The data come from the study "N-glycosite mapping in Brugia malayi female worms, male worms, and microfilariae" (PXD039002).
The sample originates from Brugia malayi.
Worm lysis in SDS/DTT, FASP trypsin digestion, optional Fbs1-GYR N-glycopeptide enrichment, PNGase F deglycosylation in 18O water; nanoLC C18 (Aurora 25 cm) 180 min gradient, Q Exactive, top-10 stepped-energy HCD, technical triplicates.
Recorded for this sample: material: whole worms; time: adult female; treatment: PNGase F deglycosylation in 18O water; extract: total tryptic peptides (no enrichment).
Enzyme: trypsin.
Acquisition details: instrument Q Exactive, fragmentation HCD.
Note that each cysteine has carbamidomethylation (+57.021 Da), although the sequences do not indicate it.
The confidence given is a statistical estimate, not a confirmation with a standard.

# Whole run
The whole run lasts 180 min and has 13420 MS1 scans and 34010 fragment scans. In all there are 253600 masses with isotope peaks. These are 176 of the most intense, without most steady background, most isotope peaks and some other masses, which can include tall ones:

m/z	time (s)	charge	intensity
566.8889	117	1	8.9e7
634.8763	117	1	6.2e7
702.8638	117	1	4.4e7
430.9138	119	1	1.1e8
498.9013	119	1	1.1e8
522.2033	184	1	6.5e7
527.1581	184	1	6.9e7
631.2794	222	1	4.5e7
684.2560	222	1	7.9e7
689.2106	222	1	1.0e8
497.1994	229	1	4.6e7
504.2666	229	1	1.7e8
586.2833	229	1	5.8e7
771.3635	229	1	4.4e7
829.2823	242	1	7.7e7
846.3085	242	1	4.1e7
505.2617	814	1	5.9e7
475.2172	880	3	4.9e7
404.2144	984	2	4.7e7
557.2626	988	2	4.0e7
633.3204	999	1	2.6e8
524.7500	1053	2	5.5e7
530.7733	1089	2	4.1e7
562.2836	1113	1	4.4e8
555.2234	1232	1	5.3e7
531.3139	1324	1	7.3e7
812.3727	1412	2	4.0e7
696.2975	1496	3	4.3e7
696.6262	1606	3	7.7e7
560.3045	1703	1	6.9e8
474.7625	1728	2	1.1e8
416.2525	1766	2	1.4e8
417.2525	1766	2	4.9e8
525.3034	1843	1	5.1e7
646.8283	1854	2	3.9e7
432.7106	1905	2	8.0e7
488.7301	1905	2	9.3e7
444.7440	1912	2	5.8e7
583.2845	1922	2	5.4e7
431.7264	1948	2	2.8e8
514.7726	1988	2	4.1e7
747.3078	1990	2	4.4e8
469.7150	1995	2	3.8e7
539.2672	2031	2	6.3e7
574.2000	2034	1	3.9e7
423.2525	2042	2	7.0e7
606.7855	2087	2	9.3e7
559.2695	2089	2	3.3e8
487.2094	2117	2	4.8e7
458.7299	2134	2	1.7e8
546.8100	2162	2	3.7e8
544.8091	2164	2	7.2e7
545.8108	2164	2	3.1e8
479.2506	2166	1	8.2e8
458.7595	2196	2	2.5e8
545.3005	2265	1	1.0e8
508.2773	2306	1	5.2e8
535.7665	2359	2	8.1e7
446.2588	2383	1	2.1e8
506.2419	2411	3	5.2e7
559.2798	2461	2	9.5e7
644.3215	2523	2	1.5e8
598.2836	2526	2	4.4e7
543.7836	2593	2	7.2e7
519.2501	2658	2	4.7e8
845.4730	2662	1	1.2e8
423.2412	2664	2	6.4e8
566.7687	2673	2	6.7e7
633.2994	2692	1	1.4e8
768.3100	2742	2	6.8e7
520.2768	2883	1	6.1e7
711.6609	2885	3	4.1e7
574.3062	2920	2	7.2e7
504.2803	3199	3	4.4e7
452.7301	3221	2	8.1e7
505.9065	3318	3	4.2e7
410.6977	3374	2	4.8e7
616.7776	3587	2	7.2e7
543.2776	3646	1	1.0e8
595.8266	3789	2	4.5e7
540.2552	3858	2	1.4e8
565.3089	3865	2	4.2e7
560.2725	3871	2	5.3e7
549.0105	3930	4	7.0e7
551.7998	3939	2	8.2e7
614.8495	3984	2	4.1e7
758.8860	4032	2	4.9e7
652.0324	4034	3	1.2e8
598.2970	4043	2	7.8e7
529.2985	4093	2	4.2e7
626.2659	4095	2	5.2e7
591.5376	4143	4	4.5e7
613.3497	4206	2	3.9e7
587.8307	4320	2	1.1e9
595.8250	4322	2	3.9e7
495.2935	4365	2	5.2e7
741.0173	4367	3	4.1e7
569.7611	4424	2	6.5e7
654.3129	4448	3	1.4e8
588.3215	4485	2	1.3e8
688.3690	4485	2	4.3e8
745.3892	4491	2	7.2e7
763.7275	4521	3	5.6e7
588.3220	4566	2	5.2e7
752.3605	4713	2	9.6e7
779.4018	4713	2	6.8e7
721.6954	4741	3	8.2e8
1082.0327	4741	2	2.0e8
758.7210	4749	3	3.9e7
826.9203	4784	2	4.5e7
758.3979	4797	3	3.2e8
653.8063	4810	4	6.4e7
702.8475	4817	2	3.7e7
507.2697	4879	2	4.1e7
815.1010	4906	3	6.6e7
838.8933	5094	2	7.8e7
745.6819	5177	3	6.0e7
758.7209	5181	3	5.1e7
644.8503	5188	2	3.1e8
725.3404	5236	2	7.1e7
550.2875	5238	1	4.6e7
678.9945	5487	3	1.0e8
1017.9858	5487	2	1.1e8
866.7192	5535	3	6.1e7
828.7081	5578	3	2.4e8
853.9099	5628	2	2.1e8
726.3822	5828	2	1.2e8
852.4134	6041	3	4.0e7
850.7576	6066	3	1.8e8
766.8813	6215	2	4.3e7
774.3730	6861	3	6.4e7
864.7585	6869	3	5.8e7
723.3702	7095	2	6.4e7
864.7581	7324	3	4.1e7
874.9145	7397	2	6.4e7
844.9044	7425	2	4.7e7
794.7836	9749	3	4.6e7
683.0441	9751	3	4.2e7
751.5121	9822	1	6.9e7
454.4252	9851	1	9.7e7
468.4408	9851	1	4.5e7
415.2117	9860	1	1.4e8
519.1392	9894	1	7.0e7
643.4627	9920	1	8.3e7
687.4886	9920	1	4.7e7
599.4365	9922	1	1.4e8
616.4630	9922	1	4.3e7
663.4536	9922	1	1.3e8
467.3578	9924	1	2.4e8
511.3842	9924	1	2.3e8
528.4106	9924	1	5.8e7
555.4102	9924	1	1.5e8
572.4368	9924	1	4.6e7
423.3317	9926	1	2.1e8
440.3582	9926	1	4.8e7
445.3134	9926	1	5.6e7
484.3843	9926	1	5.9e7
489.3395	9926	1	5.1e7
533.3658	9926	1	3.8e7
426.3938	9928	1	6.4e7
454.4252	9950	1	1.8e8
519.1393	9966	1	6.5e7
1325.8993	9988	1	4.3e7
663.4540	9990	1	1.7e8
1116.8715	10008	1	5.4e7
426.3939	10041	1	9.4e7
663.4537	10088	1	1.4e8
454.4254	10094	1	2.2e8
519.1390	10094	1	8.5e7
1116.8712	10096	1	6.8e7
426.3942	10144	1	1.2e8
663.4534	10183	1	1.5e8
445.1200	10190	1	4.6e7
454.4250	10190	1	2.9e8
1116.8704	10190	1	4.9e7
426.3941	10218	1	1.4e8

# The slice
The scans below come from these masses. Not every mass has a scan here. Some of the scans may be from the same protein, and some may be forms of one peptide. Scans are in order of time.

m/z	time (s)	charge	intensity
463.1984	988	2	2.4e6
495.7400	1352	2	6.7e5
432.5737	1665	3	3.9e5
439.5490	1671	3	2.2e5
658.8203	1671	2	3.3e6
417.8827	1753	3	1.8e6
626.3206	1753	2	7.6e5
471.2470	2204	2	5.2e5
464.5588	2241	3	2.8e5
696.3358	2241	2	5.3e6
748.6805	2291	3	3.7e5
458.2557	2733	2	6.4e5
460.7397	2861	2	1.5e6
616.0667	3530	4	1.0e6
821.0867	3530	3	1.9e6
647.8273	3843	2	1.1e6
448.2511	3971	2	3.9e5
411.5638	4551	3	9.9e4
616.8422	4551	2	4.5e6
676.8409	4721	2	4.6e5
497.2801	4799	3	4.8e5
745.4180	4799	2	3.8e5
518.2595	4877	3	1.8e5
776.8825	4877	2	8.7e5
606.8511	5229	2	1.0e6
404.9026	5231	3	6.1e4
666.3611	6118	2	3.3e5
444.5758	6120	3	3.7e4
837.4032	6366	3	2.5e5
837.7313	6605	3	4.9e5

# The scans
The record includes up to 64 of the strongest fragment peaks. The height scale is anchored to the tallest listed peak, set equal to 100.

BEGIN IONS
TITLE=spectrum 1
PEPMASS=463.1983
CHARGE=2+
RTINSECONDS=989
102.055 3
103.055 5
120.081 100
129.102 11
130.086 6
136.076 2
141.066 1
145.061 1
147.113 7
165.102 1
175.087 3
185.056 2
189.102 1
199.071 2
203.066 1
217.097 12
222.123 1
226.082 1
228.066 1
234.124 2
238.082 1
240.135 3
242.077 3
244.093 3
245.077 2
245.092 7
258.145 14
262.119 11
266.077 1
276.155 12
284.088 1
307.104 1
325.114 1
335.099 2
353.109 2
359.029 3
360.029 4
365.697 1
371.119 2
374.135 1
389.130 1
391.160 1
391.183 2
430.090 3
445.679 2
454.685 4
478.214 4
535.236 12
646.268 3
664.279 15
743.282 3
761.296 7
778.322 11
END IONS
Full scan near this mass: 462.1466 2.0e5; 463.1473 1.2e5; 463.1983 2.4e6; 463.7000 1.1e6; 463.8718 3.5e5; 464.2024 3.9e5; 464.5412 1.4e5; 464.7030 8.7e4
Peptide: FNEGSDEK
Estimated confidence: firm
Peak identities: immonium E (102.055) | immonium F (120.081) | y1-H2O+ (129.102) | y1-NH3+ (130.086) | internal GS (145.061) | y1+ (147.113) | internal SD-H2O (185.056) | internal SD (203.066) | internal NE-H2O (226.082) | a2+ (234.124) | internal NE (244.093) | internal DE (245.077) | b2-NH3+ (245.092) | y2-H2O+ (258.145) | b2+ (262.119) | y2+ (276.155) | b3-NH3+ (374.135) | internal EGSD (389.130) | b3+ (391.160) | y3+ (391.183) | precursor-NH3++ (454.685) | y4+ (478.214) | y5+ (535.236) | y6-H2O+ (646.268) | y6+ (664.279) | y7-NH3+ (761.296) | y7+ (778.322)

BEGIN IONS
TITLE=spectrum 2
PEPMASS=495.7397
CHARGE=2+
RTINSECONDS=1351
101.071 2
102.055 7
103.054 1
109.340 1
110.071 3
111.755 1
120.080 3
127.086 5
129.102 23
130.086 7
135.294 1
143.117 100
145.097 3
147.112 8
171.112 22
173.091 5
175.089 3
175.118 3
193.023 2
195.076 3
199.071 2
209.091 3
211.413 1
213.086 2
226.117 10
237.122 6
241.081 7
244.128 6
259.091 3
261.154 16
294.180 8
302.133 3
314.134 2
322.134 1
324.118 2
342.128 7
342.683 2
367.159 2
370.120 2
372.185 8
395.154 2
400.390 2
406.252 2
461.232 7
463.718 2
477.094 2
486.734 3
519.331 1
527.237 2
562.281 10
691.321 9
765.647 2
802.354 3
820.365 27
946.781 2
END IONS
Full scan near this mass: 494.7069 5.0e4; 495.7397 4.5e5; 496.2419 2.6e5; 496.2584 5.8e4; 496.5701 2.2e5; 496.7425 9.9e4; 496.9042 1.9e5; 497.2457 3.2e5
Peptide: GIEETAENK
Estimated confidence: good
Peak identities: immonium E (102.055) | y1-H2O+ (129.102) | y1-NH3+ (130.086) | a2+ (143.117) | internal TA-CO (145.097) | y1+ (147.112) | b2+ (171.112) | internal TA (173.091) | internal EE-H2O (241.081) | y2-NH3+ (244.128) | internal EE (259.091) | y2+ (261.154) | internal ETA (302.133) | y3-H2O+ (372.185) | y4+ (461.232) | precursor-H2O++ (486.734) | y5+ (562.281) | y6+ (691.321) | y7-H2O+ (802.354) | y7+ (820.365)

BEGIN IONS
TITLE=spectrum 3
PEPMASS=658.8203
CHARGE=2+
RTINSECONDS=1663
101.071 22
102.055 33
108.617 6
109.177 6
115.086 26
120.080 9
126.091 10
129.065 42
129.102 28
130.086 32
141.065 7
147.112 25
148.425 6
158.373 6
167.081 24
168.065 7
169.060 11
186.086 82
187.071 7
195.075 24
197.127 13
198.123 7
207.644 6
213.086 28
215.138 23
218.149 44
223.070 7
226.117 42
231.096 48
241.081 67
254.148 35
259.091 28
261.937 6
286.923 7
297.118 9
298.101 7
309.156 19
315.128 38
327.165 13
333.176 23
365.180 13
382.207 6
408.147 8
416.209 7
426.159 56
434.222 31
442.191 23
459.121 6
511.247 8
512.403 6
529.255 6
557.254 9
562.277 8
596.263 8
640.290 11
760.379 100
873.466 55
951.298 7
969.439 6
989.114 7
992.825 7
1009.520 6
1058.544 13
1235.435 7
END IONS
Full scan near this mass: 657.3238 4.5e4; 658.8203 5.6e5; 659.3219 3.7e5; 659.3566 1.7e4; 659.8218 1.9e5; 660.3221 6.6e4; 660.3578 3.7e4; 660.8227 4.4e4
Peptide: EEGQITPQTDAK
Estimated confidence: firm
Peak identities: immonium Q (101.071) | a1+ (102.055) | y1-H2O+ (129.102) | y1-NH3+ (130.086) | y1+ (147.112) | internal EG-H2O (169.060) | internal GQ (186.086) | internal EG (187.071) | internal IT-H2O (197.127) | internal PQ-CO (198.123) | internal IT (215.138) | y2+ (218.149) | internal PQ (226.117) | a2+ (231.096) | b2-H2O+ (241.081) | b2+ (259.091) | internal EGQ-H2O (297.118) | b3-H2O+ (298.101) | internal TPQ-H2O (309.156) | internal EGQ (315.128) | internal TPQ (327.165) | y3+ (333.176) | y4-H2O+ (416.209) | b4-H2O+ (426.159) | y4+ (434.222) | internal PQTD (442.191) | a5+ (529.255) | b5+ (557.254) | y5+ (562.277) | b6-H2O+ (640.290) | y7+ (760.379) | y8+ (873.466) | y10+ (1058.544)

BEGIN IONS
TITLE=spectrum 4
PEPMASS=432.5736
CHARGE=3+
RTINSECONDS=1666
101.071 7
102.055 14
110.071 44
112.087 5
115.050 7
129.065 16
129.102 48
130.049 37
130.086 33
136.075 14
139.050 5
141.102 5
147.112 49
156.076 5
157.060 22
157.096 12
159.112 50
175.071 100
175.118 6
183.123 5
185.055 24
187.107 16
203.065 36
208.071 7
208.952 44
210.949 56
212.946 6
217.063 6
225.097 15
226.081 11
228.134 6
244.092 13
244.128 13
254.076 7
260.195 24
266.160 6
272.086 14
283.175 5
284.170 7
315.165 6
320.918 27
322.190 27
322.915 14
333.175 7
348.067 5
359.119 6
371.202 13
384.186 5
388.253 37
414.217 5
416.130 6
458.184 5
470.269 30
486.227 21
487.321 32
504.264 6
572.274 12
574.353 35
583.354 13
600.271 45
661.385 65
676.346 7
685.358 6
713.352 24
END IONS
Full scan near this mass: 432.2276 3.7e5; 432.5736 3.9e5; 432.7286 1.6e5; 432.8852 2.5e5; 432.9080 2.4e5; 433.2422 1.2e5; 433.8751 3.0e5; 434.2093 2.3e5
Peptide: RAEENLIVSHK
Estimated confidence: firm
Peak identities: immonium E (102.055) | immonium H (110.071) | immonium R-NH3 (112.087) | y1-H2O+ (129.102) | y1-NH3+ (130.086) | y1+ (147.112) | y2-H2O+ (266.160) | y5-H2O++ (283.175) | y2+ (284.170) | y3+ (371.202) | y4+ (470.269) | b4+ (486.227) | a5+ (572.274) | y5+ (583.354) | b5+ (600.271) | a6+ (685.358) | b6+ (713.352)
Looks chimeric with: DSSSVGALK, charge 2, m/z 432.23; its peaks: b2+ (203.065) | y2+ (260.195) | y4+ (388.253) | y5+ (487.321) | y6+ (574.353) | y7+ (661.385)

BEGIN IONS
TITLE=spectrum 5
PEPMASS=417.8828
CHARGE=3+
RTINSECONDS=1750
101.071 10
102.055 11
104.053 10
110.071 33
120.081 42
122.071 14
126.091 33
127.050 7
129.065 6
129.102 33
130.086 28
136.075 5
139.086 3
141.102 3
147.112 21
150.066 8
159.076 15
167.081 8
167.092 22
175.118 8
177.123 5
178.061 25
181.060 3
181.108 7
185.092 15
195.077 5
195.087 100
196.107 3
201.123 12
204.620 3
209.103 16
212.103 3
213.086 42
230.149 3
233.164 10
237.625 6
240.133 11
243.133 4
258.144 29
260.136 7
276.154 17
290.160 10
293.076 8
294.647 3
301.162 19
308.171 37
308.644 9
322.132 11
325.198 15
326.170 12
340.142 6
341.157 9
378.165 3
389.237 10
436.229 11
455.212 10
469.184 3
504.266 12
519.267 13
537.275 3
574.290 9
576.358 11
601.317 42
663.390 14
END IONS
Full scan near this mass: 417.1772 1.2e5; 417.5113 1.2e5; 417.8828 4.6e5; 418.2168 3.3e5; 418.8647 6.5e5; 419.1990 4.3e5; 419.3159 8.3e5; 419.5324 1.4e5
Peptide: GHLQTNPDLEK
Estimated confidence: firm
Peak identities: immonium Q (101.071) | immonium E (102.055) | immonium H (110.071) | y1-H2O+ (129.102) | y1-NH3+ (130.086) | y1+ (147.112) | a2+ (167.092) | internal PD-CO (185.092) | b2+ (195.087) | internal NP (212.103) | internal PD (213.086) | internal LE (243.133) | y2-H2O+ (258.144) | b5-H2O++ (260.136) | y2+ (276.154) | b3-H2O+ (290.160) | y5++ (301.162) | b3+ (308.171) | internal PDL (326.170) | y3+ (389.237) | b4+ (436.229) | internal PDLE (455.212) | y4+ (504.266) | b5-H2O+ (519.267) | b5+ (537.275) | y5+ (601.317)

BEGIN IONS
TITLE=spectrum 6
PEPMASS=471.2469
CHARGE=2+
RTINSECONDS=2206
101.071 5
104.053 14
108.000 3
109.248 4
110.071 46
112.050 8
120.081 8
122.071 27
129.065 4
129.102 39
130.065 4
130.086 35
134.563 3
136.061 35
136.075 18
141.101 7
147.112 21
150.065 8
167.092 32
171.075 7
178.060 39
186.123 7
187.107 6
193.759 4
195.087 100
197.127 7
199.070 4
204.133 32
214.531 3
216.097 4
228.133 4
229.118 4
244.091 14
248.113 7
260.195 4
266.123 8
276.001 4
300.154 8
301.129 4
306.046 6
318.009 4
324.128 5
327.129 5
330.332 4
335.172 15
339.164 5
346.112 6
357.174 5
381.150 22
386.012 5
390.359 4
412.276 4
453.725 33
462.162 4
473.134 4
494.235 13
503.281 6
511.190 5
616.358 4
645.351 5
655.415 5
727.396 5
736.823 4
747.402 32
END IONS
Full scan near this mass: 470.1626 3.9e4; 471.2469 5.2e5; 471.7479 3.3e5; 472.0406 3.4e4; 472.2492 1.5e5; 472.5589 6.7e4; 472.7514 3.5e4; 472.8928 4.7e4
Peptide: GHADILMGK
Estimated confidence: firm
Peak identities: immonium M (104.053) | immonium H (110.071) | y1-H2O+ (129.102) | y1-NH3+ (130.086) | y1+ (147.112) | a2+ (167.092) | y2-H2O+ (186.123) | y2-NH3+ (187.107) | b2+ (195.087) | y2+ (204.133) | internal DI (229.118) | b3-H2O+ (248.113) | b3+ (266.123) | internal ADI (300.154) | internal HAD (324.128) | y3+ (335.172) | b4+ (381.150) | b5+ (494.235) | y7+ (747.402)

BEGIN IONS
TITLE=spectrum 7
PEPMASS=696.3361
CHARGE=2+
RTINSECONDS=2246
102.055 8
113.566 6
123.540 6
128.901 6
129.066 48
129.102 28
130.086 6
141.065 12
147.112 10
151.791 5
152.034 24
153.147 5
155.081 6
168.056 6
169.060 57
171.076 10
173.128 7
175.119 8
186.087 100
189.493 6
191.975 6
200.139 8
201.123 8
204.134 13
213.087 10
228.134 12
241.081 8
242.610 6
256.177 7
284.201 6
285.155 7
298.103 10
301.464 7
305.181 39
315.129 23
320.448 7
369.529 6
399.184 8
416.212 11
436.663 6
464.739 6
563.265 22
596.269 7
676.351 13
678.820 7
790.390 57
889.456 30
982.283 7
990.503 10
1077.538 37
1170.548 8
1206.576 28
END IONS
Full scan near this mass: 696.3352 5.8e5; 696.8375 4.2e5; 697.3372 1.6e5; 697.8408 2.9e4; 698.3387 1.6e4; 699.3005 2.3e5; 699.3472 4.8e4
Peptide: GQESTVNLEETGK
Estimated confidence: firm
Peak identities: immonium E (102.055) | y1-H2O+ (129.102) | y1-NH3+ (130.086) | y1+ (147.112) | b2-NH3+ (169.060) | internal TV-CO (173.128) | b2+ (186.087) | internal NL-CO (200.139) | internal TV (201.123) | y2+ (204.134) | internal NL (228.134) | b3-NH3+ (298.103) | y3+ (305.181) | b3+ (315.129) | y4-H2O+ (416.212) | y5+ (563.265) | y6+ (676.351) | y7+ (790.390) | y8+ (889.456) | y9+ (990.503) | y10+ (1077.538) | y11+ (1206.576)

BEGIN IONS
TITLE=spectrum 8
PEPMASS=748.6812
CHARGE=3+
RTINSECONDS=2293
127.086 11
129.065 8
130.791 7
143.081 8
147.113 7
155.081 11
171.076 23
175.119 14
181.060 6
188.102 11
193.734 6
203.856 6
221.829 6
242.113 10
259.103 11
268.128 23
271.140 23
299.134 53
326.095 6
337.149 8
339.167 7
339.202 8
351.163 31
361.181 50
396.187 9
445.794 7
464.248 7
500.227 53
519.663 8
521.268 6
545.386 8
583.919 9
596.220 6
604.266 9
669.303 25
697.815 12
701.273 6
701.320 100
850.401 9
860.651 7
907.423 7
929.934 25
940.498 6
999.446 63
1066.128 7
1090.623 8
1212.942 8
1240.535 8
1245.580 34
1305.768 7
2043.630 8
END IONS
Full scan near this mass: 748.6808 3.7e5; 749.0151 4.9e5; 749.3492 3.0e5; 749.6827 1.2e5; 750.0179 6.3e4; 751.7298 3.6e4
Peptide: no peptide assigned

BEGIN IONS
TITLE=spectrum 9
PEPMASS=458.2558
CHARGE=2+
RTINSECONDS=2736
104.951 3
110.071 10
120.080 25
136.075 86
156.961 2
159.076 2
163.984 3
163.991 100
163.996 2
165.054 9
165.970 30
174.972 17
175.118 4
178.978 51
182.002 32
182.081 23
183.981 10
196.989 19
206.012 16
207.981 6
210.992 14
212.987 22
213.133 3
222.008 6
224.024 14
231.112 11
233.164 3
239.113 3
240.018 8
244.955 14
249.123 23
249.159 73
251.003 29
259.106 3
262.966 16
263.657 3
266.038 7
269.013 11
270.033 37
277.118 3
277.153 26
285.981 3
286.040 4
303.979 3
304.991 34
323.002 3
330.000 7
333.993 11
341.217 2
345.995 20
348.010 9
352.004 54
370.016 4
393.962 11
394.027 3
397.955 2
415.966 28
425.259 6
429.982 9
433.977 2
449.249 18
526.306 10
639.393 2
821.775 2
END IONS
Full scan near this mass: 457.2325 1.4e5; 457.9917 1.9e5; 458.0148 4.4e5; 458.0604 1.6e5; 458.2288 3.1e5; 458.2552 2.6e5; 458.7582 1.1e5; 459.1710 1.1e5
Peptide: EFLTHIR
Estimated confidence: good
Peak identities: immonium H (110.071) | immonium F (120.080) | y1+ (175.118) | a2+ (249.123) | b2-H2O+ (259.106) | y4++ (263.657) | b2+ (277.118) | y3+ (425.259) | precursor-H2O++ (449.249) | y4+ (526.306) | y5+ (639.393)

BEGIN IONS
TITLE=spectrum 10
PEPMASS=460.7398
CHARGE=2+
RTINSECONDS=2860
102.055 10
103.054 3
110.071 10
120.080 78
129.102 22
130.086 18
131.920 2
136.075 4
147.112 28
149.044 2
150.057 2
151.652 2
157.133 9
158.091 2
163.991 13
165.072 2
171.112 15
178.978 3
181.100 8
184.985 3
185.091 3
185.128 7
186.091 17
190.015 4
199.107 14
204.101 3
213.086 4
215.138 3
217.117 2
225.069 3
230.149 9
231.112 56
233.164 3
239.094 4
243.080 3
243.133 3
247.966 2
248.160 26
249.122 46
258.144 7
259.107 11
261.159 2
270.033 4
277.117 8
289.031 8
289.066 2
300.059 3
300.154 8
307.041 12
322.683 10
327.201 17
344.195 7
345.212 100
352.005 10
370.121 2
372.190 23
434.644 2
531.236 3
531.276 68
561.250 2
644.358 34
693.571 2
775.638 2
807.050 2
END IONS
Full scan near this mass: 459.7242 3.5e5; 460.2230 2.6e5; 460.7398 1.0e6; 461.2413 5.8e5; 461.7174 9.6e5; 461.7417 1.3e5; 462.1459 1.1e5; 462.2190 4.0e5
Peptide: EFLADPTK
Estimated confidence: firm
Peak identities: a1+ (102.055) | immonium F (120.080) | y1-H2O+ (129.102) | y1-NH3+ (130.086) | y1+ (147.112) | internal LA-CO (157.133) | internal PT-CO (171.112) | internal DP-CO (185.091) | internal LA (185.128) | internal PT (199.107) | internal DP (213.086) | y2-H2O+ (230.149) | internal FL-CO (233.164) | y2+ (248.160) | a2+ (249.122) | b2-H2O+ (259.107) | internal FL (261.159) | b2+ (277.117) | internal LAD (300.154) | y6++ (322.683) | y3-H2O+ (327.201) | y3+ (345.212) | b3-H2O+ (372.190) | y5+ (531.276) | y6+ (644.358)

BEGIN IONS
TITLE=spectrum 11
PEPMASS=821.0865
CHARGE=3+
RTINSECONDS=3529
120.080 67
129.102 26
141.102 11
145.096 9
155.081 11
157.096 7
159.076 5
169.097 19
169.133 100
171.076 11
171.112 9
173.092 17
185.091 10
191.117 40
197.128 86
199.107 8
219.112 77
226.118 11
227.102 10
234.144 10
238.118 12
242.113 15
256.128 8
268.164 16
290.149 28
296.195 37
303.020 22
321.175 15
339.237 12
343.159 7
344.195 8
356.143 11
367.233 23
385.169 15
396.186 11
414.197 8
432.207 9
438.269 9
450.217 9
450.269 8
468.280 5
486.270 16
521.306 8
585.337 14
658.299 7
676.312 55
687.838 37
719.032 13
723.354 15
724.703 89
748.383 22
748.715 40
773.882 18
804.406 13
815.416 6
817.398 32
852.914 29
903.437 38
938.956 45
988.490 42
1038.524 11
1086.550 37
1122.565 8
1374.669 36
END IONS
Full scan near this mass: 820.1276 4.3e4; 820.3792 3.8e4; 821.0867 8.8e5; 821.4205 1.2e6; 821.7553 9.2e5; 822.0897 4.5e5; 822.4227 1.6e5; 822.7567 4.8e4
Peptide: FAAPVVATASTAPSAESVKPEESSK
Estimated confidence: firm
Peak identities: immonium F (120.080) | y1-H2O+ (129.102) | internal AP-CO (141.102) | internal AT-CO (145.096) | internal AT-H2O (155.081) | internal PS-CO (157.096) | internal AS (159.076) | internal AP (169.097) | internal PV-CO (169.133) | internal VA (171.112) | internal AT (173.092) | internal PS (185.091) | a2+ (191.117) | internal PV (197.128) | internal PE-CO (199.107) | b2+ (219.112) | internal PE (227.102) | y2+ (234.144) | internal APS-H2O (238.118) | internal APS (256.128) | internal APV (268.164) | b3+ (290.149) | internal PVV (296.195) | y3+ (321.175) | internal PEE (356.143) | internal APVV (367.233) | internal PSAE (385.169) | y4-H2O+ (432.207) | y4+ (450.217) | internal PVVAT (468.280) | b5+ (486.270) | b6+ (585.337) | y6-H2O+ (658.299) | y6+ (676.312) | y13++ (687.838) | y14++ (723.354) | y22+++ (724.703) | y23+++ (748.383) | y23+++ iso1 (748.715) | y15++ (773.882) | y7+ (804.406) | y16++ (817.398) | y17++ (852.914) | y18++ (903.437) | y19++ (938.956) | y20++ (988.490) | y22++ (1086.550) | y13+ (1374.669)

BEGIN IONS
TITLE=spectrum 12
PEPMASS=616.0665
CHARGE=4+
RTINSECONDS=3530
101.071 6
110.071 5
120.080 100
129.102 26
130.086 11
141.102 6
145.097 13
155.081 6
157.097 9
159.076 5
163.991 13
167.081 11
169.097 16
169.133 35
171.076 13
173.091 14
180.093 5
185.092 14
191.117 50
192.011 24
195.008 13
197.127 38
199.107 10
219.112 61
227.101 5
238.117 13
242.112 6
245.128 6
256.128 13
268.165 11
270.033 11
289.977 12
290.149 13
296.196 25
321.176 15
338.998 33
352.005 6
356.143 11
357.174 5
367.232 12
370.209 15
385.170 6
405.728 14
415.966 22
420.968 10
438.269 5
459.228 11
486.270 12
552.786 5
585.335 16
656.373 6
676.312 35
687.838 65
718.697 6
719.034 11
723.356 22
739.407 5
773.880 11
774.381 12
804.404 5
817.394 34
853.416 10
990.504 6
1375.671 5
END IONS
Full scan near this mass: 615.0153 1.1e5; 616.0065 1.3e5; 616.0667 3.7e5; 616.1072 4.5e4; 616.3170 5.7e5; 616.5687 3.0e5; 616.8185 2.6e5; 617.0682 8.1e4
The same neutral mass as scan 11, at another charge and at about the same time. Shared peaks include scan 11's b6+, y3+, y6+, y7+, y13++, y14++, y15++ and y16++.
Peptide: FAAPVVATASTAPSAESVKPEESSK
Estimated confidence: firm
Peak identities: immonium F (120.080) | y1-H2O+ (129.102) | y1-NH3+ (130.086) | internal AP-CO (141.102) | internal AT-CO (145.097) | internal AT-H2O (155.081) | internal PS-CO (157.097) | internal AS (159.076) | internal PS-H2O (167.081) | internal AP (169.097) | internal PV-CO (169.133) | internal AT (173.091) | internal PS (185.092) | a2+ (191.117) | internal PV (197.127) | internal PE-CO (199.107) | b2+ (219.112) | internal PE (227.101) | internal APS-H2O (238.117) | internal APS (256.128) | internal APV (268.165) | b3+ (290.149) | internal PVV (296.196) | y3+ (321.176) | internal PEE (356.143) | internal STAP (357.174) | internal APVV (367.232) | internal PSAE (385.170) | b5+ (486.270) | b6+ (585.335) | b7+ (656.373) | y6+ (676.312) | y13++ (687.838) | y14++ (723.356) | b8-H2O+ (739.407) | y15++ (773.880) | y15++ iso1 (774.381) | y7+ (804.404) | y16++ (817.394) | y9+ (990.504)

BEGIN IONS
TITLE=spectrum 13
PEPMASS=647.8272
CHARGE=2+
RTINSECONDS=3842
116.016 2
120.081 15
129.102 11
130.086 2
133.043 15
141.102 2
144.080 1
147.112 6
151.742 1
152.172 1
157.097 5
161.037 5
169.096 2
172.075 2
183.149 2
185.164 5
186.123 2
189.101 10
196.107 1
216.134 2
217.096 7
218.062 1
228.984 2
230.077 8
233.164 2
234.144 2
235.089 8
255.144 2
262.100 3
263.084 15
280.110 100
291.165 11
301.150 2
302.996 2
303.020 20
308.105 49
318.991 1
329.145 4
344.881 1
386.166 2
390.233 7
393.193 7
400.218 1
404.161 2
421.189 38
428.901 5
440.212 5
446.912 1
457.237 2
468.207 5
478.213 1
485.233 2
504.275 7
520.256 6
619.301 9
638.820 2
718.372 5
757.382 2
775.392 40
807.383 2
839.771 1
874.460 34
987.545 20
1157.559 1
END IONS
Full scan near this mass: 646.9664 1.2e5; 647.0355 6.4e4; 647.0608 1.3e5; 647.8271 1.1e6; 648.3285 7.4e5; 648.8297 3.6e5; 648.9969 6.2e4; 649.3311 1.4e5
Peptide: CFIVGVDNVGSK
Estimated confidence: firm
Peak identities: immonium F (120.081) | y1-H2O+ (129.102) | y1-NH3+ (130.086) | a1+ (133.043) | y1+ (147.112) | internal VG (157.097) | y2-H2O+ (216.134) | internal DN (230.077) | y2+ (234.144) | a2+ (280.110) | y3+ (291.165) | y6-H2O++ (301.150) | b2+ (308.105) | internal VDN (329.145) | internal GVDN (386.166) | y4+ (390.233) | a3+ (393.193) | b3+ (421.189) | y5+ (504.275) | b4+ (520.256) | y6+ (619.301) | precursor-H2O++ (638.820) | y7+ (718.372) | y8-H2O+ (757.382) | y8+ (775.392) | y9+ (874.460) | y10+ (987.545)

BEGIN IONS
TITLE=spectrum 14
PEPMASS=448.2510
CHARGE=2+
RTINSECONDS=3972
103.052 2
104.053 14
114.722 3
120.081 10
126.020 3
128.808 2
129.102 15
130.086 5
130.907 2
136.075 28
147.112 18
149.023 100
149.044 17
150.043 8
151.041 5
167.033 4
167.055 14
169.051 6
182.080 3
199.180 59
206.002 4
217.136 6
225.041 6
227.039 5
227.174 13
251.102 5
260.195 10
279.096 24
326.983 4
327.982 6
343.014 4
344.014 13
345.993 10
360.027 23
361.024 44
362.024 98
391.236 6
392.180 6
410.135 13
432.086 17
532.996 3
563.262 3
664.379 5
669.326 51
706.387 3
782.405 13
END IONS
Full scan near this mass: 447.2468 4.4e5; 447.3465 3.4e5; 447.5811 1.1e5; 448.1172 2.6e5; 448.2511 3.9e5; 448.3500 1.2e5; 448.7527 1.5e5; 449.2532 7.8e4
Peptide: IIYDMLK
Estimated confidence: good
Peak identities: immonium M (104.053) | y1-H2O+ (129.102) | y1-NH3+ (130.086) | immonium Y (136.075) | y1+ (147.112) | a2+ (199.180) | b2+ (227.174) | y2+ (260.195) | y3+ (391.236) | internal IYD (392.180) | internal YDM (410.135) | y5+ (669.326) | y6+ (782.405)

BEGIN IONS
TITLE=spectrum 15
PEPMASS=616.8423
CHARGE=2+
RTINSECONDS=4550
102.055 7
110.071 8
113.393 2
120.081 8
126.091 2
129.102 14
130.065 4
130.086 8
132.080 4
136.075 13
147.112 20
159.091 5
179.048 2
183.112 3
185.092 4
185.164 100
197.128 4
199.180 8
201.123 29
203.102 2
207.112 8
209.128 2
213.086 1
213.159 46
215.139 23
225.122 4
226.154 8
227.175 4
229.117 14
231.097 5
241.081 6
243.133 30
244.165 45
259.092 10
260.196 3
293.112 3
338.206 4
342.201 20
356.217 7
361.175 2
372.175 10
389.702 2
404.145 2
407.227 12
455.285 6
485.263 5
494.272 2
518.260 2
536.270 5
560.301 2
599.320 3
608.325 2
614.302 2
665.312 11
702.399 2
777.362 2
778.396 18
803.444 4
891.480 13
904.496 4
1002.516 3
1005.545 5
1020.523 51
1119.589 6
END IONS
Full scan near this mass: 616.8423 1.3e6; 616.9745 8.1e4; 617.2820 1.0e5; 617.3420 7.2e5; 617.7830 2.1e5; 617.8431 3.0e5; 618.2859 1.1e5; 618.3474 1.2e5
Peptide: IVELLEEYPK
Estimated confidence: firm
Peak identities: immonium E (102.055) | y1-H2O+ (129.102) | y1-NH3+ (130.086) | immonium Y (136.075) | y1+ (147.112) | a2+ (185.164) | internal LL-CO (199.180) | internal VE-CO (201.123) | b2+ (213.159) | internal EL-CO (215.139) | internal EL-H2O (225.122) | y2-H2O+ (226.154) | internal LL (227.175) | internal VE (229.117) | internal EE-CO (231.097) | internal EE-H2O (241.081) | internal EL (243.133) | y2+ (244.165) | internal EE (259.092) | internal EY (293.112) | internal ELL-H2O (338.206) | b3+ (342.201) | internal ELL (356.217) | internal LEE (372.175) | y6++ (389.702) | y3+ (407.227) | b4+ (455.285) | internal ELLE (485.263) | y4-H2O+ (518.260) | y4+ (536.270) | y9++ (560.301) | precursor-NH3++ (608.325) | y5+ (665.312) | y6+ (778.396) | y7+ (891.480) | y8-H2O+ (1002.516) | y8+ (1020.523) | y9+ (1119.589)

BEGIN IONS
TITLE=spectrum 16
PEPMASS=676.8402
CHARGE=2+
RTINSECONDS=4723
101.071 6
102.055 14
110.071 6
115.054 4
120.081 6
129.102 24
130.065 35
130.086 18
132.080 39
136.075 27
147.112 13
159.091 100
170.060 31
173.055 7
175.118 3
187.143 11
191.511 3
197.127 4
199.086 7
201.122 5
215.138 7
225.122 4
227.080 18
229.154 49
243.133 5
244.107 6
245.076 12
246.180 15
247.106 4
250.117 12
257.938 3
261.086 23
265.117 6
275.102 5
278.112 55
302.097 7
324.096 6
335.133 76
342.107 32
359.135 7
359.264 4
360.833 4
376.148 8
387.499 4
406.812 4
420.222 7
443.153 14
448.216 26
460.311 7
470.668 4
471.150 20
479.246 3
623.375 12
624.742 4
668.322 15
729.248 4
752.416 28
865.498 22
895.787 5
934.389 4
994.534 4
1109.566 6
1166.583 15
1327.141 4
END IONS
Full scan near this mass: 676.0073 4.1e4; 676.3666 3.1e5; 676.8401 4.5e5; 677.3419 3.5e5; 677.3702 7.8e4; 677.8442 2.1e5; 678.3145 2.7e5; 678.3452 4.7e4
Peptide: WGDEIEYTIVK
Estimated confidence: firm
Peak identities: immonium E (102.055) | y1-H2O+ (129.102) | y1-NH3+ (130.086) | immonium Y (136.075) | y1+ (147.112) | immonium W (159.091) | y2-NH3+ (229.154) | b2+ (244.107) | y2+ (246.180) | internal GDE (302.097) | b3+ (359.135) | y3+ (359.264) | y4+ (460.311) | y5+ (623.375) | precursor-NH3++ (668.322) | y6+ (752.416) | y7+ (865.498) | y8+ (994.534) | y9+ (1109.566) | y10+ (1166.583)

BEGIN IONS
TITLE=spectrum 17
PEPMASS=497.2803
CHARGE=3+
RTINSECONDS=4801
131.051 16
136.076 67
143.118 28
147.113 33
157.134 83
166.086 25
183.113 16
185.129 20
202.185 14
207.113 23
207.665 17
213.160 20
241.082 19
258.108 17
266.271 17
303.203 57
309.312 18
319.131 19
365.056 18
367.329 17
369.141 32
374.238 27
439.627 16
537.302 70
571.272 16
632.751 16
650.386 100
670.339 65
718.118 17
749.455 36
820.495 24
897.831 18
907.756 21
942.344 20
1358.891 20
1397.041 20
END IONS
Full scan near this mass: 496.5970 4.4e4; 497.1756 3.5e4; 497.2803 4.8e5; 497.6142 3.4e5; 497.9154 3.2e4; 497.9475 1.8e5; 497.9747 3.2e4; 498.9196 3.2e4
Peptide: AIEEQVAVIYAGVK
Estimated confidence: firm
Peak identities: immonium Y (136.076) | y1+ (147.113) | a2+ (157.134) | b2+ (185.129) | internal VI (213.160) | internal EQ (258.108) | y3+ (303.203) | y4+ (374.238) | y5+ (537.302) | b5+ (571.272) | y6+ (650.386) | b6+ (670.339) | y7+ (749.455) | y8+ (820.495)

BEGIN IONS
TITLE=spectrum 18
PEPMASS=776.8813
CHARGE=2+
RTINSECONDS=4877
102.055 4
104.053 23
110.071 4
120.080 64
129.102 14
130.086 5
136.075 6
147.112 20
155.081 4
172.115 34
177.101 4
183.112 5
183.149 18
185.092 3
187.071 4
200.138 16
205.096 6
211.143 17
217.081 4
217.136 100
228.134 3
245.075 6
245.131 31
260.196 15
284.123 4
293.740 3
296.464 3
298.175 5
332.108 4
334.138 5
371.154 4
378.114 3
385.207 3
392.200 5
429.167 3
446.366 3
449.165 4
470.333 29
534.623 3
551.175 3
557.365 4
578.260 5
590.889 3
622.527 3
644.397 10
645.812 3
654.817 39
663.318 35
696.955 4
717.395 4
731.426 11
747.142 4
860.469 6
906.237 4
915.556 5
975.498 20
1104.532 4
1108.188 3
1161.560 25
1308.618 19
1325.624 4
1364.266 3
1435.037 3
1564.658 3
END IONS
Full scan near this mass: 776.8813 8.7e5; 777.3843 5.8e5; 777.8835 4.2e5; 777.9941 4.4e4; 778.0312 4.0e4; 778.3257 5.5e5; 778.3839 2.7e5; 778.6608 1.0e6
Peptide: MLFGEDESSSPLIK
Estimated confidence: firm
Peak identities: immonium E (102.055) | immonium M (104.053) | immonium F (120.080) | y1-H2O+ (129.102) | y1-NH3+ (130.086) | y1+ (147.112) | internal FG-CO (177.101) | internal PL-CO (183.149) | internal SP (185.092) | internal GE (187.071) | internal FG (205.096) | internal PL (211.143) | internal ES (217.081) | a2+ (217.136) | internal ED (245.075) | b2+ (245.131) | y2+ (260.196) | internal SPL (298.175) | internal DES (332.108) | internal FGE (334.138) | internal SSPL (385.207) | b3+ (392.200) | internal FGED (449.165) | y4+ (470.333) | y5+ (557.365) | b5+ (578.260) | y6+ (644.397) | y12-H2O++ (645.812) | y12++ (654.817) | y7+ (731.426) | y8+ (860.469) | y9+ (975.498) | y10+ (1104.532) | y11+ (1161.560) | y12+ (1308.618)

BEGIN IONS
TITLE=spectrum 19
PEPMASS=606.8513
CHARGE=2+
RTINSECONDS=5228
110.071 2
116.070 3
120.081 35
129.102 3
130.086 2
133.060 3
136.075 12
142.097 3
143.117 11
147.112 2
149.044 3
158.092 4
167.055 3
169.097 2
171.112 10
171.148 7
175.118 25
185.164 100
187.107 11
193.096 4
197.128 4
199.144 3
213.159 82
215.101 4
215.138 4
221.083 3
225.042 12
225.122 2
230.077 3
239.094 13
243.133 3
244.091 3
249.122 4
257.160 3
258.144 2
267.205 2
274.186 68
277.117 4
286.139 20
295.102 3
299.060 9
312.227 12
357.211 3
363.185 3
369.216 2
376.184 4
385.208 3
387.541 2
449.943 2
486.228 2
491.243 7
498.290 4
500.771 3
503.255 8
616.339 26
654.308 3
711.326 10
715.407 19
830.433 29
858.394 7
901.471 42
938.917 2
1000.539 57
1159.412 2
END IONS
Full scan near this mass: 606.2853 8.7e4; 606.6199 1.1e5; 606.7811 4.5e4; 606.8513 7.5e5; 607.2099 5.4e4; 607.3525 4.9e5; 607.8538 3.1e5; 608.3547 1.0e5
Peptide: LVVADVLNDVR
Estimated confidence: firm
Peak identities: internal VA-CO (143.117) | y1-NH3+ (158.092) | internal VA (171.112) | internal VV-CO (171.148) | y1+ (175.118) | a2+ (185.164) | internal DV-CO (187.107) | internal VV (199.144) | b2+ (213.159) | internal DV (215.101) | internal ND (230.077) | y2-NH3+ (257.160) | y2+ (274.186) | internal VAD (286.139) | b3+ (312.227) | internal VVAD (385.208) | y4-NH3+ (486.228) | b5+ (498.290) | y9++ (500.771) | y4+ (503.255) | y5+ (616.339) | y6+ (715.407) | y7+ (830.433) | y8+ (901.471) | y9+ (1000.539)

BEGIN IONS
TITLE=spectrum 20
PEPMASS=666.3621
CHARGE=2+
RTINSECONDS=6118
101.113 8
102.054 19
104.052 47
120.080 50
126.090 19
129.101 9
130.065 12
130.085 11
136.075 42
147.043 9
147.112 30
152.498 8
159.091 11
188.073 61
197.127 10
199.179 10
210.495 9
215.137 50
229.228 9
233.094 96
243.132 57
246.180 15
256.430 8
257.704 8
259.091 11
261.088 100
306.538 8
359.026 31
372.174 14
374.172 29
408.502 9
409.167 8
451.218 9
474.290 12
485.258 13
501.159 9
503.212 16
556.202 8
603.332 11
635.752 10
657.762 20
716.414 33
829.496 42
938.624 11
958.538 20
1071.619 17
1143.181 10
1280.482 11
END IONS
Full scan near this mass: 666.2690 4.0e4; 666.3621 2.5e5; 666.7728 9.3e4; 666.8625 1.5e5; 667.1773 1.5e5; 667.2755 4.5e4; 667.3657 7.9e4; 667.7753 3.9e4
Peptide: MELEIIEEVVK
Estimated confidence: firm
Peak identities: immonium E (102.054) | immonium M (104.052) | y1-H2O+ (129.101) | y1-NH3+ (130.085) | y1+ (147.112) | internal EL-CO (215.137) | a2+ (233.094) | internal EL (243.132) | y2+ (246.180) | internal EE (259.091) | b2+ (261.088) | internal ELE (372.174) | b3+ (374.172) | y4+ (474.290) | internal ELEI (485.258) | b4+ (503.212) | y5+ (603.332) | y6+ (716.414) | y7+ (829.496) | y8+ (958.538) | y9+ (1071.619)

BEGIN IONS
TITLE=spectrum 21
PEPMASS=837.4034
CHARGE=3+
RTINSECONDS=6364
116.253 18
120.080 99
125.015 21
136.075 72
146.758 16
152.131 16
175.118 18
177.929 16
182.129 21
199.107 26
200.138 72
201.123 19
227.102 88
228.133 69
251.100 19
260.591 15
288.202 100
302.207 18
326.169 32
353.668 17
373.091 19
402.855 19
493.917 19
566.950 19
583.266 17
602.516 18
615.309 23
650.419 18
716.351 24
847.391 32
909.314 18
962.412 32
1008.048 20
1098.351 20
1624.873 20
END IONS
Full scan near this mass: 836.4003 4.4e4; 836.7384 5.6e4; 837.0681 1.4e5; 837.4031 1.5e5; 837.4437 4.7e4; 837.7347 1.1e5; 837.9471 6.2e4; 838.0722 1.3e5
Peptide: QVYENGTVFAPEVLDMTPDDIR picked at isotope +1
Estimated confidence: good
Peak identities: immonium F (120.080) | immonium Y (136.075) | y1+ (175.118) | internal TP (199.107) | a2+ (200.138) | internal TV (201.123) | internal PE (227.102) | b2+ (228.133) | y2+ (288.202) | internal PEV (326.169) | y5+ (615.309) | y6+ (716.351) | y7+ (847.391) | y8+ (962.412)

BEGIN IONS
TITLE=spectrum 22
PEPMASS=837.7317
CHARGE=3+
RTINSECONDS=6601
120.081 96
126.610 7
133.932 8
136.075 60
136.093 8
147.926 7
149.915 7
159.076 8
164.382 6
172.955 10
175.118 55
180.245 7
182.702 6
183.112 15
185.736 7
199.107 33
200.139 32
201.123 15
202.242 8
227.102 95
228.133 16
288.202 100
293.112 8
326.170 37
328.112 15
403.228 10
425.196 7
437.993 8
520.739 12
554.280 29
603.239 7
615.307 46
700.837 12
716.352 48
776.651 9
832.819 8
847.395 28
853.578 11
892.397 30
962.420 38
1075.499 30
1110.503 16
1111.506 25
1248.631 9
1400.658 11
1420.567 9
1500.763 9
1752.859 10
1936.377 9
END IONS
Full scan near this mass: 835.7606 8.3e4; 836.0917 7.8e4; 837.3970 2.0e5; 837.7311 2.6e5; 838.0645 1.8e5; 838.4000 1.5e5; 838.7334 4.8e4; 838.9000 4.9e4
Peptide: QVYEN[Deamidated]GTVFAPEVLDMTPDDIR picked at isotope +1
Estimated confidence: good
Peak identities: immonium F (120.081) | immonium Y (136.075) | y2-NH3++ (136.093) | internal GT (159.076) | y1+ (175.118) | internal TV-H2O (183.112) | internal TP (199.107) | a2+ (200.139) | internal TV (201.123) | internal PE (227.102) | b2+ (228.133) | y2+ (288.202) | internal YE (293.112) | internal PEV (326.170) | internal PDD (328.112) | y3+ (403.228) | internal PEVLD (554.280) | y5+ (615.307) | y12++ (700.837) | y6+ (716.352) | y7+ (847.395) | b8+ (892.397) | y8+ (962.420) | y9+ (1075.499) | b10+ (1110.503) | b10+ iso1 (1111.506) | y12+ (1400.658)

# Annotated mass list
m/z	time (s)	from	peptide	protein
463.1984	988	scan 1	FNEGSDEK	ATP synthase subunit alpha (A0A0K0IZ73)
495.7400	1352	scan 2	GIEETAENK	Bm11028 (A0A0H5SR87)
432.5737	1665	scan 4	RAEENLIVSHK	bma-gcs-1
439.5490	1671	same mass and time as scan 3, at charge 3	EEGQITPQTDAK	ATP synthase subunit alpha (A0A0K0IZ73)
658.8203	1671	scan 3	EEGQITPQTDAK	ATP synthase subunit alpha (A0A0K0IZ73)
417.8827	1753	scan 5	GHLQTNPDLEK	bma-rla-0
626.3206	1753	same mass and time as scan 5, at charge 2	GHLQTNPDLEK	bma-rla-0
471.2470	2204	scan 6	GHADILMGK	bma-rla-0
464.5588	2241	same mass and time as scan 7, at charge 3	GQESTVNLEETGK	ATP synthase subunit alpha (A0A0K0IZ73)
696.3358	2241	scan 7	GQESTVNLEETGK	ATP synthase subunit alpha (A0A0K0IZ73)
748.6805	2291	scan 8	unlabelled	-
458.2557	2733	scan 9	EFLTHIR	ATP synthase subunit alpha (A0A0K0IZ73)
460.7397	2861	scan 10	EFLADPTK	bma-rla-0
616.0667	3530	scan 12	FAAPVVATASTAPSAESVKPEESSK	bma-rla-0
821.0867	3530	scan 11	FAAPVVATASTAPSAESVKPEESSK	bma-rla-0
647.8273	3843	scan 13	CFIVGVDNVGSK	bma-rla-0
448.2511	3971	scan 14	IIYDMLK	bma-gcs-1
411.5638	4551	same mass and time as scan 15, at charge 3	IVELLEEYPK	bma-rla-0
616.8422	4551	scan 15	IVELLEEYPK	bma-rla-0
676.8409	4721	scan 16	WGDEIEYTIVK	bma-gcs-1
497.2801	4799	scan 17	AIEEQVAVIYAGVK	ATP synthase subunit alpha (A0A0K0IZ73)
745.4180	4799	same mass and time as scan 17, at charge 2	AIEEQVAVIYAGVK	ATP synthase subunit alpha (A0A0K0IZ73)
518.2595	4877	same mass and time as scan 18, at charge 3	MLFGEDESSSPLIK	Bm11028 (A0A0H5SR87)
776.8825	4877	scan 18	MLFGEDESSSPLIK	Bm11028 (A0A0H5SR87)
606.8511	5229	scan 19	LVVADVLNDVR	Bm11028 (A0A0H5SR87)
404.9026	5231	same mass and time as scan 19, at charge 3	LVVADVLNDVR	Bm11028 (A0A0H5SR87)
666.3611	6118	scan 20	MELEIIEEVVK	Bm11028 (A0A0H5SR87)
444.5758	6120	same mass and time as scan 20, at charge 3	MELEIIEEVVK	Bm11028 (A0A0H5SR87)
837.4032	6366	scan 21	QVYENGTVFAPEVLDMTPDDIR picked at isotope +1	bma-rla-0
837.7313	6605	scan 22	QVYEN[Deamidated]GTVFAPEVLDMTPDDIR picked at isotope +1	bma-rla-0

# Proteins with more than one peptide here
- Scans 1, 3, 7, 9 and 17: 5 peptides of ATP synthase subunit alpha (Bm13837, A0A0K0IZ73). These scans cover residues 44-56, 215-222, 463-476, 493-499 and 511-522 of its 536 residues.
- Scans 2, 18, 19 and 20: 4 peptides of Bm11028 (Bm11028, A0A0H5SR87). These scans cover residues 132-142, 193-206, 361-369 and 371-381 of its 655 residues.
- Scans 4, 14 and 16: 3 peptides of Glutamate--cysteine ligase (bma-gcs-1, A0A158T1F1). These scans cover residues 47-57, 600-606 and 639-649 of its 652 residues.
- Scans 5, 6, 10, 11, 12, 13, 15, 21 and 22: 7 peptides of 60S acidic ribosomal protein P0 (bma-rla-0, A0A0K0IYX6). These scans cover residues 17-38, 49-57, 67-77, 191-212 and 267-299 of its 320 residues.